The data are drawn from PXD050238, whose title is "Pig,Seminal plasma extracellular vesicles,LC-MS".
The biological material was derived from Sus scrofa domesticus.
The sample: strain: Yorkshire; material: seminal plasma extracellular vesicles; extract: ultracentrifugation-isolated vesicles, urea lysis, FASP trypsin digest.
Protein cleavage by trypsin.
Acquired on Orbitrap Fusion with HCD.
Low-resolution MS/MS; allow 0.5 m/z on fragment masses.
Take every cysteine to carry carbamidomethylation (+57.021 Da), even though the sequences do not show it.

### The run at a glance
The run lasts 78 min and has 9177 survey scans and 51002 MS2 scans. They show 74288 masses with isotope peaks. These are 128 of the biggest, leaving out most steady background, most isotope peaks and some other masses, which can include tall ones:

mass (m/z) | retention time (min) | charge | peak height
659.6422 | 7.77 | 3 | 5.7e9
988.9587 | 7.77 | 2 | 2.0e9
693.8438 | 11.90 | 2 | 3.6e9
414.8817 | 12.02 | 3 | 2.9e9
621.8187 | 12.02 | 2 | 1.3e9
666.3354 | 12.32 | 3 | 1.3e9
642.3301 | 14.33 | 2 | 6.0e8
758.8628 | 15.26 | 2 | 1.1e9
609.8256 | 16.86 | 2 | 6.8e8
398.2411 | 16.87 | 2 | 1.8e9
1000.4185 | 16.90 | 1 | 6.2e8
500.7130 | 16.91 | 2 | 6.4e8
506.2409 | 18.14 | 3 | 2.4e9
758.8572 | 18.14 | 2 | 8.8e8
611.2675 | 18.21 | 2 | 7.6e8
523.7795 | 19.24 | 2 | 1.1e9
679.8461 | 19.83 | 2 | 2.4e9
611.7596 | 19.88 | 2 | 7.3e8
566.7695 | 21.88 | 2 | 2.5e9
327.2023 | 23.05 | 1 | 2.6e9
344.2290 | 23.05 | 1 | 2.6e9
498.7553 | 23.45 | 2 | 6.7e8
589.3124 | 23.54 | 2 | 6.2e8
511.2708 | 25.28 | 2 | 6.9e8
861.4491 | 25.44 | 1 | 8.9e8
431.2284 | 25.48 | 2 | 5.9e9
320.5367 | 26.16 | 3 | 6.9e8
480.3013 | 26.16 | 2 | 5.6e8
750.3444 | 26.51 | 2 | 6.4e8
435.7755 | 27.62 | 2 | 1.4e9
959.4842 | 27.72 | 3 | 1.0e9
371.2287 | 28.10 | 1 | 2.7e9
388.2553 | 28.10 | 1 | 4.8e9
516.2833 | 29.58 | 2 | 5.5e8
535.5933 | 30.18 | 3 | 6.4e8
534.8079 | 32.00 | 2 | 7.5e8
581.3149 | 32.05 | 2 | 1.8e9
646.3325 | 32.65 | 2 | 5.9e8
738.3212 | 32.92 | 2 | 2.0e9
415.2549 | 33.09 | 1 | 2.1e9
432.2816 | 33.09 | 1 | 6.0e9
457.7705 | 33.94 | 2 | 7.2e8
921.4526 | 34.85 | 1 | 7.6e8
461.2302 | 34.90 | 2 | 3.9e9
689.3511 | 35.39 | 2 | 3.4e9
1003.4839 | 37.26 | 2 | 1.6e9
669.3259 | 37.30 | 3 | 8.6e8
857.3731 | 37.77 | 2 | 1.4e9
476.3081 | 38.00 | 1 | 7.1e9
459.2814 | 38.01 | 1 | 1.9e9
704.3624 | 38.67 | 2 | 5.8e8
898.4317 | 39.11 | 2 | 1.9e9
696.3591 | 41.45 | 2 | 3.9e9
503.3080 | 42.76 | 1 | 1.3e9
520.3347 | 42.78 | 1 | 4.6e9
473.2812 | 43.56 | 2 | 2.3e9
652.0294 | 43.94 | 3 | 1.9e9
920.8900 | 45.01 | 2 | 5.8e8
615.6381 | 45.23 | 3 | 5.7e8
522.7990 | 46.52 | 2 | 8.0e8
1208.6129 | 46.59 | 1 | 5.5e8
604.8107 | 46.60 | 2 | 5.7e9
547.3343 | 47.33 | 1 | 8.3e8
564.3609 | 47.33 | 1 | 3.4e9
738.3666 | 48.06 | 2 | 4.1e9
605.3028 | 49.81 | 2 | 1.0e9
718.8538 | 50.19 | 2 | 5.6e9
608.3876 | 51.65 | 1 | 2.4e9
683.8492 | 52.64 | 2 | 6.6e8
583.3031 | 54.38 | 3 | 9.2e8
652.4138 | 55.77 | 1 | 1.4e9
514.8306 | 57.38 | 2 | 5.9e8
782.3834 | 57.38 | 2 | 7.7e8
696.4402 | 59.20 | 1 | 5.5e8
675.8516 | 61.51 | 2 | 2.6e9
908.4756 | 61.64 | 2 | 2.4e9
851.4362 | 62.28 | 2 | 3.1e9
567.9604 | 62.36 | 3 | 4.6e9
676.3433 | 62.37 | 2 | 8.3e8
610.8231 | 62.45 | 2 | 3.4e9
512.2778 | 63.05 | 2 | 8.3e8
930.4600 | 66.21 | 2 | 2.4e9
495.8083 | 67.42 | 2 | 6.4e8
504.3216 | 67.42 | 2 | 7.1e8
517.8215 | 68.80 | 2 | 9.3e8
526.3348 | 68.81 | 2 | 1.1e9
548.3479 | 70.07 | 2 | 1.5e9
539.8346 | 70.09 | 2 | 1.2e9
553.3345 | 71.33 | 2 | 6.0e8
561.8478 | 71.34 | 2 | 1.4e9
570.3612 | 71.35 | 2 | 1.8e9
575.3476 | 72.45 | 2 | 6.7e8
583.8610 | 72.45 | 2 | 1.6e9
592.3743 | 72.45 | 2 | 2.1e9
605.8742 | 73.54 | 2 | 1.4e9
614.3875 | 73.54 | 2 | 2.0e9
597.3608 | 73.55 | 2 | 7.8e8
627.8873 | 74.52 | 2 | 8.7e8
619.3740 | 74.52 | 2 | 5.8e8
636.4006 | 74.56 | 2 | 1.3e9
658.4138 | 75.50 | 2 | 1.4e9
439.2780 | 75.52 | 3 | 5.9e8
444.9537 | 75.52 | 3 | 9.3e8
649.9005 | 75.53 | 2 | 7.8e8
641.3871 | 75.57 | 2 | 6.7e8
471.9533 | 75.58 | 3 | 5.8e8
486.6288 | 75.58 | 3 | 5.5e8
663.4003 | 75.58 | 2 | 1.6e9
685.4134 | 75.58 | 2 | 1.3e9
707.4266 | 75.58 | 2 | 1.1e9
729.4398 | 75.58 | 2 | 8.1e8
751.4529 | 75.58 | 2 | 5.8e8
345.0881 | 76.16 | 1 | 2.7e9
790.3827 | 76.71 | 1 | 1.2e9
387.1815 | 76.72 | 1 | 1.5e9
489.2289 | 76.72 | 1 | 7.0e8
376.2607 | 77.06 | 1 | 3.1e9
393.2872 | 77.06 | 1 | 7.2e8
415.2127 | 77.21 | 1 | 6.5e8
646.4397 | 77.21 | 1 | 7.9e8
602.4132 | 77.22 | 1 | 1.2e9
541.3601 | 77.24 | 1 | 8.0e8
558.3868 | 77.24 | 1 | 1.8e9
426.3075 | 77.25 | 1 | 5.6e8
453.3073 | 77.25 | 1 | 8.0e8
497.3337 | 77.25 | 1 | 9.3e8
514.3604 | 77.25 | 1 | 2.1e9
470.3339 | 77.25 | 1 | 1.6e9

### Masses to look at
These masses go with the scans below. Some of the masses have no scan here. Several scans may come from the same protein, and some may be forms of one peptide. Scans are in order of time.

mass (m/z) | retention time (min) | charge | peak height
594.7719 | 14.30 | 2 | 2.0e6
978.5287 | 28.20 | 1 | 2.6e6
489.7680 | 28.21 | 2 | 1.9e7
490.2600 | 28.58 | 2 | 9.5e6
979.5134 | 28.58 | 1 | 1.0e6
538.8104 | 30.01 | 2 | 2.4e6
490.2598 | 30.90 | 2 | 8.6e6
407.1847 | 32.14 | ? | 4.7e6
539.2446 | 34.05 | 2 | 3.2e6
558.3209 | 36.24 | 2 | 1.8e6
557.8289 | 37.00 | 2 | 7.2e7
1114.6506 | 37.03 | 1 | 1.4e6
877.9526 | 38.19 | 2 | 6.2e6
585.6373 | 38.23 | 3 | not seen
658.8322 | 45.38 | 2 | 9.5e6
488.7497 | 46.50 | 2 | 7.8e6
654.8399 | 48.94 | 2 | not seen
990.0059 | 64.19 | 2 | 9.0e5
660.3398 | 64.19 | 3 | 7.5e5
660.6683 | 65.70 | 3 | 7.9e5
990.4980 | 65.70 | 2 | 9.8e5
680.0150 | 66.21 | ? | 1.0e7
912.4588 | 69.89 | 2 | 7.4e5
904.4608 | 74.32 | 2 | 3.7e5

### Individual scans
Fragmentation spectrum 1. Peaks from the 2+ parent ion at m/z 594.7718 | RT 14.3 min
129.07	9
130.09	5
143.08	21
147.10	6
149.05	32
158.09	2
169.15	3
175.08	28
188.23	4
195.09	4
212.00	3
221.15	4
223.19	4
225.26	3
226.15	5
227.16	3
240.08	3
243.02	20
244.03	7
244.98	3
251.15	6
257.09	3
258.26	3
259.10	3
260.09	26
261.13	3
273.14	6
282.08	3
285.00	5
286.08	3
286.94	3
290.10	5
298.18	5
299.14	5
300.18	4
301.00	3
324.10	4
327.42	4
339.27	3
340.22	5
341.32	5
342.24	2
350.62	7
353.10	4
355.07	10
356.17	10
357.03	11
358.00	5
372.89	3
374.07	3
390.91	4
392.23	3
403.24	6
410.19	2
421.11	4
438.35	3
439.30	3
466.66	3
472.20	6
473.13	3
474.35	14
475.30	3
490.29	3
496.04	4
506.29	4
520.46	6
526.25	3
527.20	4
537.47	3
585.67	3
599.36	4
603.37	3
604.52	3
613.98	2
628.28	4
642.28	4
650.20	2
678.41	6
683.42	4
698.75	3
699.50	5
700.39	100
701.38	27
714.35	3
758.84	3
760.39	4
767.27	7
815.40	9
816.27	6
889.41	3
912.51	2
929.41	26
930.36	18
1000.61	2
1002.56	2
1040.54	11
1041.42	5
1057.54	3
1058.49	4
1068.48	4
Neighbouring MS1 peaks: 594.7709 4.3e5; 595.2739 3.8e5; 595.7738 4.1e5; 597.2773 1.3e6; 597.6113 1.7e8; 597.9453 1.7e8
Interpreted peaks:
  158.09 y1-17
  175.08 y1
  243.02 b2-17
  260.09 b2
  273.14 y2-17
  290.10 y2
  356.17 b3-18
  357.03 b3-17
  403.24 y3
  472.20 b4-17
  474.35 y4
  475.30 y4 iso1
  603.37 y5
  700.39 y6
  701.38 y6 iso1
  815.40 y7
  816.27 y7 iso1
  929.41 y8
  930.36 y8 iso1
  1040.54 y9-17
  1041.42 y9-17 iso1
  1057.54 y9
Likeliest peptide: MQNDPEAIDR
Estimated confidence: near certain
From: VPS37C subunit of ESCRT-I (VPS37C, A0A4X1VM41)

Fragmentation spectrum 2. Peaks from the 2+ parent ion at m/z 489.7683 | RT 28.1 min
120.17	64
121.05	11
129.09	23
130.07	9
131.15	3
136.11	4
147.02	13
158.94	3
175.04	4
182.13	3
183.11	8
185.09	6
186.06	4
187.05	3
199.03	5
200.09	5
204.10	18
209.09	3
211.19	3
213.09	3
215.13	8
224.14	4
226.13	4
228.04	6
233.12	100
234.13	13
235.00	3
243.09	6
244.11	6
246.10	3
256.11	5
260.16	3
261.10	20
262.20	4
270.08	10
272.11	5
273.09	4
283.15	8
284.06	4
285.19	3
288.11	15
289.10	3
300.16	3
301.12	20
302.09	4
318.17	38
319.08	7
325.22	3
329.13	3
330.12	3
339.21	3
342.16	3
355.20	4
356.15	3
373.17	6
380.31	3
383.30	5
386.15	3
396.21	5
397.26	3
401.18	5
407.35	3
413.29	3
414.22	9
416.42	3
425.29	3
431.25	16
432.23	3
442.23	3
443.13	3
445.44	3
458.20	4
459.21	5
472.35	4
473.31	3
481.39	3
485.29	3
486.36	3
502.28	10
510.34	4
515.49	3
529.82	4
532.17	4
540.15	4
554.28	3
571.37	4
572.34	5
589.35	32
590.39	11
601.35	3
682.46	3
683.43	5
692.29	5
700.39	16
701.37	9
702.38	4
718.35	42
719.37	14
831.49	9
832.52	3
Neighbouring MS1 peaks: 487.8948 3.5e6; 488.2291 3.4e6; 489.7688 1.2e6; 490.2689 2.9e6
Interpreted peaks:
  129.09 y1-18
  147.02 y1
  204.10 y2
  233.12 a2
  243.09 b2-18
  261.10 b2
  300.16 y3-18
  301.12 y3-17
  318.17 y3
  414.22 y4-17
  431.25 y4
  432.23 y4 iso1
  459.21 b4-18
  485.29 y5-17
  502.28 y5
  589.35 y6
  590.39 y6 iso1
  700.39 y7-18
  718.35 y7
  719.37 y7 iso1
  831.49 y8
Likeliest peptide: FLESALNGK
Estimated confidence: near certain
From: Metalloreductase STEAP4 (STEAP4, F1CNZ4)

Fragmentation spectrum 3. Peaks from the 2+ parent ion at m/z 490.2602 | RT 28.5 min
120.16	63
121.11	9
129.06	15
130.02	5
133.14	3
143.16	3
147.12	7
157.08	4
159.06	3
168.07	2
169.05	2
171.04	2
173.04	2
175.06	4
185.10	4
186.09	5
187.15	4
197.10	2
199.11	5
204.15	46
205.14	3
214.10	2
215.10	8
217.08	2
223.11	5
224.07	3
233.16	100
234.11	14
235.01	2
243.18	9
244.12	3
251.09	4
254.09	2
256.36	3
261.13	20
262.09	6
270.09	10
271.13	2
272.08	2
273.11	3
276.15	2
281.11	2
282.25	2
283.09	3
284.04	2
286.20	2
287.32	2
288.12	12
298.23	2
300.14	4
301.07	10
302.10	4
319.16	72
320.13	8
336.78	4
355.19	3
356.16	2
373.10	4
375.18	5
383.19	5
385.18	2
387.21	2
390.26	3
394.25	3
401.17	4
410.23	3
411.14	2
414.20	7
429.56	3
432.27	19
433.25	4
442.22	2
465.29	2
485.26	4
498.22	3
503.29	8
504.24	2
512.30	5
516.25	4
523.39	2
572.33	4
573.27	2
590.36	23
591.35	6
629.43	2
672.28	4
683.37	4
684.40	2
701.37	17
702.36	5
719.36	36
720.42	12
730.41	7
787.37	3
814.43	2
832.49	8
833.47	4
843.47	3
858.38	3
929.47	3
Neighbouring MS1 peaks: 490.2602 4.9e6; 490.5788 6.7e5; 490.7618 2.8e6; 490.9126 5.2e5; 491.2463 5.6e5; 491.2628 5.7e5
Relative to scan 2, this peptide measures about 0.98 Da heavier. The peaks in common include that scan's b2, y1 and y2.
Interpreted peaks:
  129.06 y1-18
  147.12 y1
  186.09 y2-18
  204.15 y2
  233.16 a2
  243.18 b2-18
  261.13 b2
  301.07 y3-18
  319.16 y3
  390.26 b3
  432.27 y4
  433.25 y4 iso1
  503.29 y5
  504.24 y5 iso1
  572.33 y6-18
  590.36 y6
  591.35 y6 iso1
  701.37 y7-18
  719.36 y7
  720.42 y7 iso1
  832.49 y8
Likeliest peptide: FLESALN(+0.98)GK
Estimated confidence: near certain
From: Metalloreductase STEAP4 (STEAP4, F1CNZ4)

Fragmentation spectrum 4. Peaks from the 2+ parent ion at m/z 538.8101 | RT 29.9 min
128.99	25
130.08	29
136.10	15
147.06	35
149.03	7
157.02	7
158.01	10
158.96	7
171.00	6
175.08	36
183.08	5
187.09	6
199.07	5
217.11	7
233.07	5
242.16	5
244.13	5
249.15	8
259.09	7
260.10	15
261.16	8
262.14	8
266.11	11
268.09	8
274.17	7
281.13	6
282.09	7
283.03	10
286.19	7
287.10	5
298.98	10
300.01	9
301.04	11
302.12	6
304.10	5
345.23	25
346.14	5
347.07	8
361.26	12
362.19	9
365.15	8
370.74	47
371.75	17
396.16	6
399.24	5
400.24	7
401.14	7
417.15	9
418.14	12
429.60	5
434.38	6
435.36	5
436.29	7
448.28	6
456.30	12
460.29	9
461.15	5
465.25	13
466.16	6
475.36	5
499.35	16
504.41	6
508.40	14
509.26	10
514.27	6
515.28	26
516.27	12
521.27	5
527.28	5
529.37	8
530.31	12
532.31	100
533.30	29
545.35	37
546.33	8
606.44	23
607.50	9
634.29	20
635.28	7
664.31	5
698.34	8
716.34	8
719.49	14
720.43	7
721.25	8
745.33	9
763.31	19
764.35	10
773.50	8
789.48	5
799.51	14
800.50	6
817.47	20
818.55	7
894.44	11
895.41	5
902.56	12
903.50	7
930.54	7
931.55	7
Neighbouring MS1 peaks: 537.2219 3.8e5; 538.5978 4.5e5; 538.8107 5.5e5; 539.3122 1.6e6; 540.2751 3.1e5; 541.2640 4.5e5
Interpreted peaks:
  130.08 y1-17
  147.06 y1
  242.16 y2-18
  260.10 y2
  286.19 b2-18
  304.10 b2
  361.26 y3
  399.24 b3-18
  400.24 b3-17
  417.15 b3
  448.28 y4
  514.27 b4-18
  515.28 b4-17
  516.27 b4-17 iso1
  527.28 y5-18
  532.31 b4
  533.30 b4 iso1
  545.35 y5
  546.33 y5 iso1
  698.34 b6-18
  716.34 b6
  773.50 y7
  789.48 a7
  799.51 b7-18
  817.47 b7
  818.55 b7 iso1
  902.56 y8-18 or a8
  930.54 b8
Likeliest peptide: RFLDPSTLK
Estimated confidence: near certain
From: Metalloreductase STEAP4 (STEAP4, F1CNZ4)

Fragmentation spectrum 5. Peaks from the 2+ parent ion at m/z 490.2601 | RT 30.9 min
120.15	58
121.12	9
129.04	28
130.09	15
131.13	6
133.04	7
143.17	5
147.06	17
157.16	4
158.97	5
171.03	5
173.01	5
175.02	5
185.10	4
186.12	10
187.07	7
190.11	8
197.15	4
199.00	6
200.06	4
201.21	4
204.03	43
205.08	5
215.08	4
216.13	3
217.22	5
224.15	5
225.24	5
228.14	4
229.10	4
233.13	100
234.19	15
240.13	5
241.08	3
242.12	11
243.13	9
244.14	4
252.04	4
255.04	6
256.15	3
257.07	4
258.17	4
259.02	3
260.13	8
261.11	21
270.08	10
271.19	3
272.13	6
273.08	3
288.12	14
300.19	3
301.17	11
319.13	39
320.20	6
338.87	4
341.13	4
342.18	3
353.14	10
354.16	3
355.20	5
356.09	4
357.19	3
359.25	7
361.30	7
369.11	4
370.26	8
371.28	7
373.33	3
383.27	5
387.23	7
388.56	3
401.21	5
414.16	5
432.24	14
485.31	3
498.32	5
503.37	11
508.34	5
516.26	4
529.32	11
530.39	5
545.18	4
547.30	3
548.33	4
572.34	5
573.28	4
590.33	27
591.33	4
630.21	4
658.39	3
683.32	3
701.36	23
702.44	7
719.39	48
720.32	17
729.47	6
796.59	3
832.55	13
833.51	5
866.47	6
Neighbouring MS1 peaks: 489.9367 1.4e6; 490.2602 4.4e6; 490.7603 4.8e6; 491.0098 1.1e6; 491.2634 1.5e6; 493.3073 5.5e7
Same precursor as scan 3, but 2 min later. The peaks in common include scan 3's y1, y2, y3, y4, y5, y6, y7 and y8.
Interpreted peaks:
  129.04 y1-18
  147.06 y1
  186.12 y2-18
  204.03 y2
  233.13 a2
  261.11 b2
  301.17 y3-18
  319.13 y3
  432.24 y4
  503.37 y5
  548.33 b5
  572.34 y6-18
  590.33 y6
  591.33 y6 iso1
  701.36 y7-18
  702.44 y7-18 iso1
  719.39 y7
  720.32 y7 iso1
  832.55 y8
Likeliest peptide: FLESALN(+0.98)GK
Estimated confidence: near certain
From: Metalloreductase STEAP4 (STEAP4, F1CNZ4)

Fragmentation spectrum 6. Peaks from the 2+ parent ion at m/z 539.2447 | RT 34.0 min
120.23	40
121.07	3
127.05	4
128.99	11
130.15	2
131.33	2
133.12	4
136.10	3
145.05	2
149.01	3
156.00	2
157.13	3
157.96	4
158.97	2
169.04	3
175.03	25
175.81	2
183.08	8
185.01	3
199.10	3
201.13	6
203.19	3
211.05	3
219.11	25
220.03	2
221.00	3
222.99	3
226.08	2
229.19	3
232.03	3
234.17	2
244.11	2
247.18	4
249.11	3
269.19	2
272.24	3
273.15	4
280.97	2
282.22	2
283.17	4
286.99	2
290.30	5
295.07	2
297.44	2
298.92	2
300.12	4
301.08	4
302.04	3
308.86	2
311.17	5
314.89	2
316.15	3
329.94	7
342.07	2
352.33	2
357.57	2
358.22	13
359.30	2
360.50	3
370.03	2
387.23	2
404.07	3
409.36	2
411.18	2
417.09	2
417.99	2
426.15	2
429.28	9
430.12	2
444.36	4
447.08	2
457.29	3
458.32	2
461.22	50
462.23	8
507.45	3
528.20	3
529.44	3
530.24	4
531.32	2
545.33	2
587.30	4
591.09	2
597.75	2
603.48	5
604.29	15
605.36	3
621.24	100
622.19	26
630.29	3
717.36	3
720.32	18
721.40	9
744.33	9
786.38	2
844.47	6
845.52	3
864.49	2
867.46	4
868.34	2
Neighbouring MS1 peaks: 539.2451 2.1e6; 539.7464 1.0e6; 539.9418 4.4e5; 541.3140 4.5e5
Interpreted peaks:
  120.23 imm F
  157.13 y1-18
  175.03 y1
  183.08 a2
  211.05 b2
  273.15 y2-17
  358.22 b3
  359.30 b3 iso1
  429.28 a4
  457.29 b4
  461.22 y4
  462.23 y4 iso1
  604.29 y5-17
  605.36 y5-17 iso1
  621.24 y5
  622.19 y5 iso1
  720.32 y6
  721.40 y6 iso1
  867.46 y7
  868.34 y7 iso1
Likeliest peptide: (-17.03)-QVFVCGNDR
Estimated confidence: near certain
From: Metalloreductase STEAP4 (STEAP4, F1CNZ4)

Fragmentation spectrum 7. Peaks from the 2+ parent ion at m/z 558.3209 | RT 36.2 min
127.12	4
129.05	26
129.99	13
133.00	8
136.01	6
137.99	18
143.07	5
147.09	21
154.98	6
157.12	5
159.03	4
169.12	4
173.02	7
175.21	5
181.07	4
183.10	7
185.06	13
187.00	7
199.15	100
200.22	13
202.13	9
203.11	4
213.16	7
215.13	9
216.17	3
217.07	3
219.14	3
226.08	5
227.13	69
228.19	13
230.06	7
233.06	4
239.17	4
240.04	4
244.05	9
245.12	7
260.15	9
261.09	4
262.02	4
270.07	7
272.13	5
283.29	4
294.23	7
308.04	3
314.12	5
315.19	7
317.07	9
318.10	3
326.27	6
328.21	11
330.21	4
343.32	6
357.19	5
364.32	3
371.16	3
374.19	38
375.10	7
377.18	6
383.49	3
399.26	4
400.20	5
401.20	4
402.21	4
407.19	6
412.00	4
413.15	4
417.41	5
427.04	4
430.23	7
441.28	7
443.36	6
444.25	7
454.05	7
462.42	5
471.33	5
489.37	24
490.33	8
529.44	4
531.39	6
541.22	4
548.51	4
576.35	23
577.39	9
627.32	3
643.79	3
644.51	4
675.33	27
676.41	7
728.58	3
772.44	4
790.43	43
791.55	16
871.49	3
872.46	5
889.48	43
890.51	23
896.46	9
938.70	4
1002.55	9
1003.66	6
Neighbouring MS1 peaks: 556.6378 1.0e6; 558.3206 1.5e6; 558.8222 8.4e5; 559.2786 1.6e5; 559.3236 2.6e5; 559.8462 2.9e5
Interpreted peaks:
  129.05 y1-18
  147.09 y1
  199.15 a2
  227.13 b2
  260.15 y2
  326.27 b3
  357.19 y3-17
  374.19 y3
  375.10 y3 iso1
  441.28 b4
  489.37 y4
  490.33 y4 iso1
  576.35 y5
  577.39 y5 iso1
  627.32 b6
  675.33 y6
  676.41 y6 iso1
  772.44 y7-18
  790.43 y7
  791.55 y7 iso1
  871.49 y8-18
  872.46 y8-17
  889.48 y8
  890.51 y8 iso1
  1002.55 y9
  1003.66 y9 iso1
Likeliest peptide: ILVDVSN(+0.98)NLK
Estimated confidence: very likely
Runners-up: ILVDVSNN(+0.98)LK - long shot
The site of the modification is ambiguous.
From: Metalloreductase STEAP4 (STEAP4, F1CNZ4)

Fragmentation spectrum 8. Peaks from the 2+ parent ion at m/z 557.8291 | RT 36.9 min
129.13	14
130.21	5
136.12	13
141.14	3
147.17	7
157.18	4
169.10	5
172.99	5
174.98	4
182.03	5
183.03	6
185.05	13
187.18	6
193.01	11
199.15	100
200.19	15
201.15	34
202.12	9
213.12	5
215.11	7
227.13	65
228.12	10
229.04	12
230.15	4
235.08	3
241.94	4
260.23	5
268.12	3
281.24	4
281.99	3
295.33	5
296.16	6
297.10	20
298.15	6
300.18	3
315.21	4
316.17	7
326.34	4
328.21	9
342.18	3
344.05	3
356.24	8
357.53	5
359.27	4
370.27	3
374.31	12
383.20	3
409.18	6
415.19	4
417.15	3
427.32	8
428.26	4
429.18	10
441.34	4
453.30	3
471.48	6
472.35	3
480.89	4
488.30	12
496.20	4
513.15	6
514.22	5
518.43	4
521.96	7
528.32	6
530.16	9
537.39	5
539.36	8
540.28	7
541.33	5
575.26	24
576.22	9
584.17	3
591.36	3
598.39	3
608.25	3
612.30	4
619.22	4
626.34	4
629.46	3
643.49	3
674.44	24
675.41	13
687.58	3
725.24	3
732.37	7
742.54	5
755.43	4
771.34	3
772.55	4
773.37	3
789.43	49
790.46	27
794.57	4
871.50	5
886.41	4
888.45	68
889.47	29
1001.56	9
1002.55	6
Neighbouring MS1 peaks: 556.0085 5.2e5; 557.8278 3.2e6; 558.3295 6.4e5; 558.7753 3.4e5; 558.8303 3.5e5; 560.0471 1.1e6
Relative to scan 7, the neutral mass is about 0.98 Da lighter. The peaks in common include scan 7's b2, b3, b4, y1, y2 and y3.
Interpreted peaks:
  129.13 y1-18
  147.17 y1
  199.15 a2
  227.13 b2
  260.23 y2
  326.34 b3
  356.24 y3-18
  374.31 y3
  441.34 b4
  488.30 y4
  575.26 y5
  576.22 y5 iso1
  674.44 y6
  675.41 y6 iso1
  789.43 y7
  790.46 y7 iso1
  871.50 y8-17
  888.45 y8
  889.47 y8 iso1
  1001.56 y9
  1002.55 y9 iso1
Likeliest peptide: ILVDVSNNLK
Estimated confidence: near certain
From: Metalloreductase STEAP4 (STEAP4, F1CNZ4)

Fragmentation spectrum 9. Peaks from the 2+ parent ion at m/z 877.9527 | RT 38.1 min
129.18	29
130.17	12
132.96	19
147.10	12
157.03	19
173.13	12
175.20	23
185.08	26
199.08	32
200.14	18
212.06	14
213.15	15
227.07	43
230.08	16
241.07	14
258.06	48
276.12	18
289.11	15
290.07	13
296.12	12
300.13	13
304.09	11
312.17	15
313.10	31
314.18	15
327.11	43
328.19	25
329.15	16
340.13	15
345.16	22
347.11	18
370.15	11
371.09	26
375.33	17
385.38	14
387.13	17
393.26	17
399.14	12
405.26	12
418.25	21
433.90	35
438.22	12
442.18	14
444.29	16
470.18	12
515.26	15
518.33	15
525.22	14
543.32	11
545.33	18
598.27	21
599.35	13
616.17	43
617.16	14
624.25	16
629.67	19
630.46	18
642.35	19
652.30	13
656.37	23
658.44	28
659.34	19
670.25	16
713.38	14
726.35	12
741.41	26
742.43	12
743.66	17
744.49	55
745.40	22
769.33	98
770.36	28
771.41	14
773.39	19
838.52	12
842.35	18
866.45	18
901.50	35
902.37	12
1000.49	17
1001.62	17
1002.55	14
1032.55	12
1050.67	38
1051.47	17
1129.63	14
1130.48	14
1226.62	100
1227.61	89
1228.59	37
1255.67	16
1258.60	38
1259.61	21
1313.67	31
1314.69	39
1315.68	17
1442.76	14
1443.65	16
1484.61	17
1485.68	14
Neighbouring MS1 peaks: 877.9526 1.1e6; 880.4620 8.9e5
Interpreted peaks:
  157.03 y1-18 or a2
  175.20 y1
  185.08 b2
  296.12 b3-17
  304.09 y2
  313.10 b3
  442.18 b4
  545.33 y4
  598.27 a6
  658.44 y5
  773.39 y6
  901.50 y7
  902.37 y7 iso1
  1000.49 y8
  1129.63 y9
  1226.62 y10
  1227.61 y10 iso1
  1313.67 y11
  1442.76 y12
  1443.65 y12 iso1
Likeliest peptide: LAQESPEVQDLQLER
Estimated confidence: very likely
From: VPS37C subunit of ESCRT-I (VPS37C, A0A4X1VM41)

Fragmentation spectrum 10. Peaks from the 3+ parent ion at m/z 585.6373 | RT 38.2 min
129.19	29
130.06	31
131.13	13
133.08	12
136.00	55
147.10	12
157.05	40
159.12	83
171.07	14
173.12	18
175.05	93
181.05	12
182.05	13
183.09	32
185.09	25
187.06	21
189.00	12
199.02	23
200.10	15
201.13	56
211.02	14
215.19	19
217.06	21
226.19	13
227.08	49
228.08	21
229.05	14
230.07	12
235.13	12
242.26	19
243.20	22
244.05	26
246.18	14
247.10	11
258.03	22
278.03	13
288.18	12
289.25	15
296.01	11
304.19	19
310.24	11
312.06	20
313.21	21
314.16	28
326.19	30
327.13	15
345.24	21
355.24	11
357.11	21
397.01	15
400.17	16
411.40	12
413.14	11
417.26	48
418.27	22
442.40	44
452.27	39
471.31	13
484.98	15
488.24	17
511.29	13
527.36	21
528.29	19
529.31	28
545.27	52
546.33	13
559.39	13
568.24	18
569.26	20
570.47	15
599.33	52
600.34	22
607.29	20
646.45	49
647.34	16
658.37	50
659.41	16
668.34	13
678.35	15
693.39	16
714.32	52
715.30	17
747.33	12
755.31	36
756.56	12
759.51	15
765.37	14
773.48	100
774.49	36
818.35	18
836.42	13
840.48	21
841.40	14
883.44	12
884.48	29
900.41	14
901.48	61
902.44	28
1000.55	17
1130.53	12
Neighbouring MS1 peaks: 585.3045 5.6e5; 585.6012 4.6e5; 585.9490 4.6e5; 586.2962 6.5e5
The same neutral mass as scan 9, at another charge and at about the same time. Recurring here: scan 9's b3, y1, y2, y4, y5, y6, y7 and y8.
Interpreted peaks:
  157.05 a2 or y1-18
  175.05 y1
  185.09 b2
  304.19 y2
  313.21 b3
  417.26 y3
  511.29 b5-18
  529.31 b5
  545.27 y4
  546.33 y4 iso1
  658.37 y5
  659.41 y5 iso1
  755.31 b7
  773.48 y6
  774.49 y6 iso1
  836.42 b8-18
  901.48 y7
  902.44 y7 iso1
  1000.55 y8
Likeliest peptide: LAQESPEVQDLQLER
Estimated confidence: near certain
From: VPS37C subunit of ESCRT-I (VPS37C, A0A4X1VM41)

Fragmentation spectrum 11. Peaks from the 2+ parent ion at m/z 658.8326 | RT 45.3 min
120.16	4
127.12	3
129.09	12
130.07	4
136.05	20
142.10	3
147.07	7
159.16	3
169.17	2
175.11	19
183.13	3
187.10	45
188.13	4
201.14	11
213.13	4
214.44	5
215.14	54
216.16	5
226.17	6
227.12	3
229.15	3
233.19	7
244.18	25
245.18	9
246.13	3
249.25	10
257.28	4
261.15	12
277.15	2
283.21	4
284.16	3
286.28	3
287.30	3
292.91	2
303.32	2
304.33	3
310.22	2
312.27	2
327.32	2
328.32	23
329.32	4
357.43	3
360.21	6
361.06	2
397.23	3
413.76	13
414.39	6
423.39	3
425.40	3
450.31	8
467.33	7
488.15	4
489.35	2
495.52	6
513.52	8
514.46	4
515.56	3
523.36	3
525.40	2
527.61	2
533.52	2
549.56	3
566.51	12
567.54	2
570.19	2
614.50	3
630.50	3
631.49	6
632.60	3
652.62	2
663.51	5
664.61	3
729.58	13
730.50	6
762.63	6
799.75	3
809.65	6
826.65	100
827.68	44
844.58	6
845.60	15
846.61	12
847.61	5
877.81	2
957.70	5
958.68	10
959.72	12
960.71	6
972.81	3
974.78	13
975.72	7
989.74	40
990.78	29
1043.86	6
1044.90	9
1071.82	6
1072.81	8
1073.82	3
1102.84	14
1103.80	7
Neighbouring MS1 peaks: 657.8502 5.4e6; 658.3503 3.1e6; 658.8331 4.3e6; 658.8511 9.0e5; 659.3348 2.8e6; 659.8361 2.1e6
Interpreted peaks:
  136.05 imm Y
  175.11 y1
  187.10 a2
  215.14 b2
  304.33 y2
  328.32 b3
  467.33 y3
  566.51 y4
  567.54 y4 iso1
  729.58 y5
  730.50 y5 iso1
  826.65 y6
  827.68 y6 iso1
  989.74 y7
  990.78 y7 iso1
  1102.84 y8
  1103.80 y8 iso1
Likeliest peptide: DVIYPYVYER
Estimated confidence: near certain
From: Metalloreductase STEAP4 (STEAP4, F1CNZ4)

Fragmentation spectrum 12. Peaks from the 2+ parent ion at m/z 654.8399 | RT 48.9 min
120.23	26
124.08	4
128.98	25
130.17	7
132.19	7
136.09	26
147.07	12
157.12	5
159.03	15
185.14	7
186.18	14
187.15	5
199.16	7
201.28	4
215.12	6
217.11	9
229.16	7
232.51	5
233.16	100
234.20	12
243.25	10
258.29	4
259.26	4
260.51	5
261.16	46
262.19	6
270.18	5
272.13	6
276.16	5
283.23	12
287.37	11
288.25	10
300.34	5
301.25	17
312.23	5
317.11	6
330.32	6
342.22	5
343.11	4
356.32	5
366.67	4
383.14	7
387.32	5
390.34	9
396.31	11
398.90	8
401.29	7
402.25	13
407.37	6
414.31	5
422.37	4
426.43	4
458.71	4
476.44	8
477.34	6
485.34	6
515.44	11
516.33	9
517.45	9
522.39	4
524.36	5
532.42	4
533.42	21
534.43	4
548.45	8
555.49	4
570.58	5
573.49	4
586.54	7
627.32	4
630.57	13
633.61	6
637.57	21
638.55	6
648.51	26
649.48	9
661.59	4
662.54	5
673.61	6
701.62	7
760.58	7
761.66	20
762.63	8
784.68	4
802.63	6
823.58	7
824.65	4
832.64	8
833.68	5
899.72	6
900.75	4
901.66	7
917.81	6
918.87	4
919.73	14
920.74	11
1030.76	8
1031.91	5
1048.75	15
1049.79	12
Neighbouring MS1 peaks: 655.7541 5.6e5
Against scan 3, the neutral mass is about 329.16 Da heavier. The peaks in common include that scan's b2 and b3. Shifted by that mass: that scan's y1 to 476.44 (y4 here), y2 to 533.42 (y5 here), y3 to 648.51 (y6 here), y4 to 761.66 (y7 here), y5 to 832.64 (y8 here).
Interpreted peaks:
  132.19 y1
  233.16 a2
  243.25 b2-18
  261.16 b2
  330.32 y3-18
  390.34 b3
  476.44 y4
  515.44 y5-18
  533.42 y5
  534.43 y5 iso1
  548.45 b5
  630.57 y6-18
  648.51 y6
  649.48 y6 iso1
  661.59 b6
  761.66 y7
  762.63 y7 iso1
  832.64 y8
  901.66 y9-18
  919.73 y9
  1030.76 y10-18
  1031.91 y10-18 iso1
  1048.75 y10
  1049.79 y10 iso1
Likeliest peptide: FLESALN(+0.98)GKTDL
Estimated confidence: near certain
From: Metalloreductase STEAP4 (STEAP4, F1CNZ4)

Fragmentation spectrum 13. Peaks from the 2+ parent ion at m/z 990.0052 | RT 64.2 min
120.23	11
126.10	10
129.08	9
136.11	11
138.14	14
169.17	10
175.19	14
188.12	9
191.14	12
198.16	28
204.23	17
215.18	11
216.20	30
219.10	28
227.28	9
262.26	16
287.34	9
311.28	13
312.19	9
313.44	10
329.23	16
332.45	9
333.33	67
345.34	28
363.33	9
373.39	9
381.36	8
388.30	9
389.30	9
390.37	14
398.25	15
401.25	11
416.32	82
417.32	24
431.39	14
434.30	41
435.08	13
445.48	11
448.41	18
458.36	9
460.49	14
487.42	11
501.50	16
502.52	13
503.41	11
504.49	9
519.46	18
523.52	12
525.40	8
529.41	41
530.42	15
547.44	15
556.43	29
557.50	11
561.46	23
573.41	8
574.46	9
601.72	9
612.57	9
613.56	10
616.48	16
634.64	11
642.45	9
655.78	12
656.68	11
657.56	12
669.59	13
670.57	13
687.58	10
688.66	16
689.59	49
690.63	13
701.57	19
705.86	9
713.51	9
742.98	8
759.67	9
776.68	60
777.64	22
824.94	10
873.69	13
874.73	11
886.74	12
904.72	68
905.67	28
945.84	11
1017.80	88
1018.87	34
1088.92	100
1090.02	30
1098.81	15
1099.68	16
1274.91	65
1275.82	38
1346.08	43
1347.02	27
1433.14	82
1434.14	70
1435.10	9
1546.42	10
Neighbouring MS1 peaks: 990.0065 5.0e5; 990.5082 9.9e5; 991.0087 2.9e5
Interpreted peaks:
  120.23 imm F
  175.19 y1
  262.26 y2
  333.33 y3 or b3
  416.32 b4-18
  431.39 y4-17
  434.30 b4
  448.41 y4
  519.46 a5
  529.41 b5-18
  547.44 b5
  561.46 y5
  616.48 b6-18
  634.64 b6
  687.58 b7-18
  688.66 b7-17
  689.59 y7
  690.63 y7 iso1
  759.67 y8-17
  776.68 y8
  777.64 y8 iso1
  873.69 b8-18
  904.72 y9
  905.67 y9 iso1
  1017.80 y10
  1018.87 y10 iso1
  1088.92 y11
  1090.02 y11 iso1
  1274.91 y12
  1275.82 y12 iso1
  1346.08 y13
  1347.02 y13 iso1
  1433.14 y14
  1434.14 y14 iso1
Likeliest peptide: AFNTISAWALQSGALDASR
Estimated confidence: near certain
From: Metalloreductase STEAP4 (STEAP4, F1CNZ4)

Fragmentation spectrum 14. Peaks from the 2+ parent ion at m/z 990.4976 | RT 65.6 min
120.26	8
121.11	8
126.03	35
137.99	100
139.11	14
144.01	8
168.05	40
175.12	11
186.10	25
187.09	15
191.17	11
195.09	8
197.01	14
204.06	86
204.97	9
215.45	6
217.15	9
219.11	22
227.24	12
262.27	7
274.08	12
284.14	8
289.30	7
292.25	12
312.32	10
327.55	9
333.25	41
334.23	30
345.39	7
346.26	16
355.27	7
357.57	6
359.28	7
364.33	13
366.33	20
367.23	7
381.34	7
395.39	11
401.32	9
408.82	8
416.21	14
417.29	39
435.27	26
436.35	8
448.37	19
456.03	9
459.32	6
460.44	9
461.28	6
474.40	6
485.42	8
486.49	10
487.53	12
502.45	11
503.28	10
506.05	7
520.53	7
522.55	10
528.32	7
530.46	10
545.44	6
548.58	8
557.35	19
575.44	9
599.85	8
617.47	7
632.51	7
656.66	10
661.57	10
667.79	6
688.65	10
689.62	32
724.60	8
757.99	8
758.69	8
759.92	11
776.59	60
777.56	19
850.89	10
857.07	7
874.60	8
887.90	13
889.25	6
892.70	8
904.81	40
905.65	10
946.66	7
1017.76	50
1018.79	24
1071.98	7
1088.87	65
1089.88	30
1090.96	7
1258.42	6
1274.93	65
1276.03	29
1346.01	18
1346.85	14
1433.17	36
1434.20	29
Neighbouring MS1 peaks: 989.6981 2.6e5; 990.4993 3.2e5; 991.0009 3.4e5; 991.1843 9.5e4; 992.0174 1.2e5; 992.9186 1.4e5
Compared with scan 13, the neutral mass is about 0.98 Da heavier. The peaks in common include scan 13's y7, y8, y9, y10, y11, y12, y13 and y14.
Interpreted peaks:
  120.26 imm F
  175.12 y1
  191.17 a2
  219.11 b2
  262.27 y2
  333.25 y3
  417.29 b4-18
  435.27 b4
  436.35 b4 iso1
  448.37 y4
  520.53 a5
  530.46 b5-18
  548.58 b5
  617.47 b6-18
  632.51 y6
  688.65 b7-18
  689.62 y7
  776.59 y8
  777.56 y8 iso1
  874.60 b8-18
  892.70 b8
  904.81 y9
  905.65 y9 iso1
  946.66 b9-17
  1017.76 y10
  1018.79 y10 iso1
  1088.87 y11
  1089.88 y11 iso1
  1274.93 y12
  1276.03 y12 iso1
  1346.01 y13
  1346.85 y13 iso1
  1433.17 y14
  1434.20 y14 iso1
Likeliest peptide: AFN(+0.98)TISAWALQSGALDASR
Estimated confidence: near certain
From: Metalloreductase STEAP4 (STEAP4, F1CNZ4)

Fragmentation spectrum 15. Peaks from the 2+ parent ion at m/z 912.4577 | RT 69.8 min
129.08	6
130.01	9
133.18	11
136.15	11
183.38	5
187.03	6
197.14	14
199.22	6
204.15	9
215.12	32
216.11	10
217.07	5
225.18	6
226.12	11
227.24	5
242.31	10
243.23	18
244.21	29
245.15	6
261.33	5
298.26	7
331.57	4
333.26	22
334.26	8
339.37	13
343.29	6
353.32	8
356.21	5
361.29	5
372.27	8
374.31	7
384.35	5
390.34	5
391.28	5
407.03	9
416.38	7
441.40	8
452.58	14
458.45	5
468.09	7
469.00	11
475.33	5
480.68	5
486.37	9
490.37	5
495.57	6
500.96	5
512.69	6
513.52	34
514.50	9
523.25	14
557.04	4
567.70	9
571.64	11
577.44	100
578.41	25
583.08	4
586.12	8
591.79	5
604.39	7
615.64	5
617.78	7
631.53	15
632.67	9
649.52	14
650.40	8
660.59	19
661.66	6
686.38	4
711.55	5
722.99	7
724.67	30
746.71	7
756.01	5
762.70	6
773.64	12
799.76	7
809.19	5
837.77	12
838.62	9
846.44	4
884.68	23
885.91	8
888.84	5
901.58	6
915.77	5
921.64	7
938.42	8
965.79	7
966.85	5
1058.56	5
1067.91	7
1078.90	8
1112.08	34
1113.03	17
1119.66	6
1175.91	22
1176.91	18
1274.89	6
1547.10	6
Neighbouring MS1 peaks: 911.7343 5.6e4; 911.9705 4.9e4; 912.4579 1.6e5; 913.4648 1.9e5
Interpreted peaks:
  136.15 imm Y
  215.12 a2
  243.23 b2
  333.26 y2
  372.27 b3
  458.45 a4
  486.37 b4
  577.44 y4
  578.41 y4 iso1
  631.53 b5-18
  649.52 b5
  650.40 b5 iso1
  724.67 y5
  746.71 b6
  837.77 y6
  965.79 y7
  966.85 y7 iso1
  1078.90 y8
  1175.91 y9
  1176.91 y9 iso1
Likeliest peptide: EIENYPLQLFPM(+15.99)WK
Estimated confidence: near certain
From: Metalloreductase STEAP4 (STEAP4, F1CNZ4)

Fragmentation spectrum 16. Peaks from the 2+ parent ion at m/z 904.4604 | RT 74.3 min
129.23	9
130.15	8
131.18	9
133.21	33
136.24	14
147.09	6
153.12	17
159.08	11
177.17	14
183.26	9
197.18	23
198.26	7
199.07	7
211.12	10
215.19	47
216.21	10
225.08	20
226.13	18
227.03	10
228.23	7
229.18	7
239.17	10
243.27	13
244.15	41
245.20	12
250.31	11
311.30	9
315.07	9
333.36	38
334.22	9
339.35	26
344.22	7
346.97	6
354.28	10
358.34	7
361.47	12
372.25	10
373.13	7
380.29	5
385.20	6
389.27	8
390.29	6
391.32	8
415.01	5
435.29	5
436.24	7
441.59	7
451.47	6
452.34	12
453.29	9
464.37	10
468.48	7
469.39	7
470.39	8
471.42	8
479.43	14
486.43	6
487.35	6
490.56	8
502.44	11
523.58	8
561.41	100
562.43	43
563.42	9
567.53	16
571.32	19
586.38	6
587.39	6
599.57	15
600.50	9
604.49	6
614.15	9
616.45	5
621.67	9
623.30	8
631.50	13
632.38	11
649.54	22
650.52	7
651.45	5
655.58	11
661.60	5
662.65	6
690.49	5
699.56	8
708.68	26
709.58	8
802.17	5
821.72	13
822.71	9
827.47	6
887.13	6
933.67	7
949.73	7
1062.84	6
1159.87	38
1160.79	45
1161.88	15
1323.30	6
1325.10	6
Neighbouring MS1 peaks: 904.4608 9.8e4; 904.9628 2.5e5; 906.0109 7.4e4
Against scan 15, this peptide measures about 15.99 Da lighter. The peaks in common include scan 15's b2, b3, b4, b5 and y2. Moved by the same mass: scan 15's y4 to 561.41, y5 to 708.68, y6 to 821.72, y7 to 949.73, y8 to 1062.84.
Interpreted peaks:
  129.23 y1-18
  136.24 imm Y
  215.19 a2
  243.27 b2
  333.36 y2
  354.28 b3-18
  372.25 b3
  464.37 y3
  468.48 b4-18
  486.43 b4
  561.41 y4
  562.43 y4 iso1
  631.50 b5-18
  649.54 b5
  650.52 b5 iso1
  690.49 y5-18
  708.68 y5
  709.58 y5 iso1
  821.72 y6
  949.73 y7
  1062.84 y8
  1159.87 y9
Likeliest peptide: EIENYPLQLFPMWK
Estimated confidence: near certain
From: Metalloreductase STEAP4 (STEAP4, F1CNZ4)

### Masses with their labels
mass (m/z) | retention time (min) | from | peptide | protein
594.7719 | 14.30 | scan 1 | MQNDPEAIDR | VPS37C
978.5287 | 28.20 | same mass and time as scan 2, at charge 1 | FLESALNGK | STEAP4
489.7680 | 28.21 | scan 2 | FLESALNGK | STEAP4
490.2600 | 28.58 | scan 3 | FLESALN(+0.98)GK | STEAP4
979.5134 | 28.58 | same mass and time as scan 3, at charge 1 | FLESALN(+0.98)GK | STEAP4
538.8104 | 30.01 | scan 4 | RFLDPSTLK | STEAP4
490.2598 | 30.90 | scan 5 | FLESALN(+0.98)GK | STEAP4
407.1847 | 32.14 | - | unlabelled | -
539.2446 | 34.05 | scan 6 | (-17.03)-QVFVCGNDR | STEAP4
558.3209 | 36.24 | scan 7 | ILVDVSN(+0.98)NLK (site uncertain) | STEAP4
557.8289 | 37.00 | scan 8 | ILVDVSNNLK | STEAP4
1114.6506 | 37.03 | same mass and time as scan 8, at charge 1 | ILVDVSNNLK | STEAP4
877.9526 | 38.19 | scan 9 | LAQESPEVQDLQLER | VPS37C
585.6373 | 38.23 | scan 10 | LAQESPEVQDLQLER | VPS37C
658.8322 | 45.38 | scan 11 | DVIYPYVYER | STEAP4
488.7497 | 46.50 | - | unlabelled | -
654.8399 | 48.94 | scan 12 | FLESALN(+0.98)GKTDL | STEAP4
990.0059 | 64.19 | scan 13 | AFNTISAWALQSGALDASR | STEAP4
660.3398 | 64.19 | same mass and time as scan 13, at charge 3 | AFNTISAWALQSGALDASR | STEAP4
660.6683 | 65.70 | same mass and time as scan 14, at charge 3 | AFN(+0.98)TISAWALQSGALDASR | STEAP4
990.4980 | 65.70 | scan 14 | AFN(+0.98)TISAWALQSGALDASR | STEAP4
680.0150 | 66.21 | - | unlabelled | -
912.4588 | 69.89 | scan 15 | EIENYPLQLFPM(+15.99)WK | STEAP4
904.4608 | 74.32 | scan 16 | EIENYPLQLFPMWK | STEAP4

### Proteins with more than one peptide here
- Scans 1, 9 and 10: 2 peptides of VPS37C subunit of ESCRT-I (VPS37C, A0A4X1VM41). These scans cover residues 15-39 of its 385 residues.
- Scans 2, 3, 4, 5, 6, 7, 8, 11, 12, 13, 14, 15 and 16: 8 peptides of Metalloreductase STEAP4 (STEAP4, F1CNZ4). These scans cover residues 100-109, 133-160, 188-201, 222-231, 405-413 and 459-470 of its 470 residues.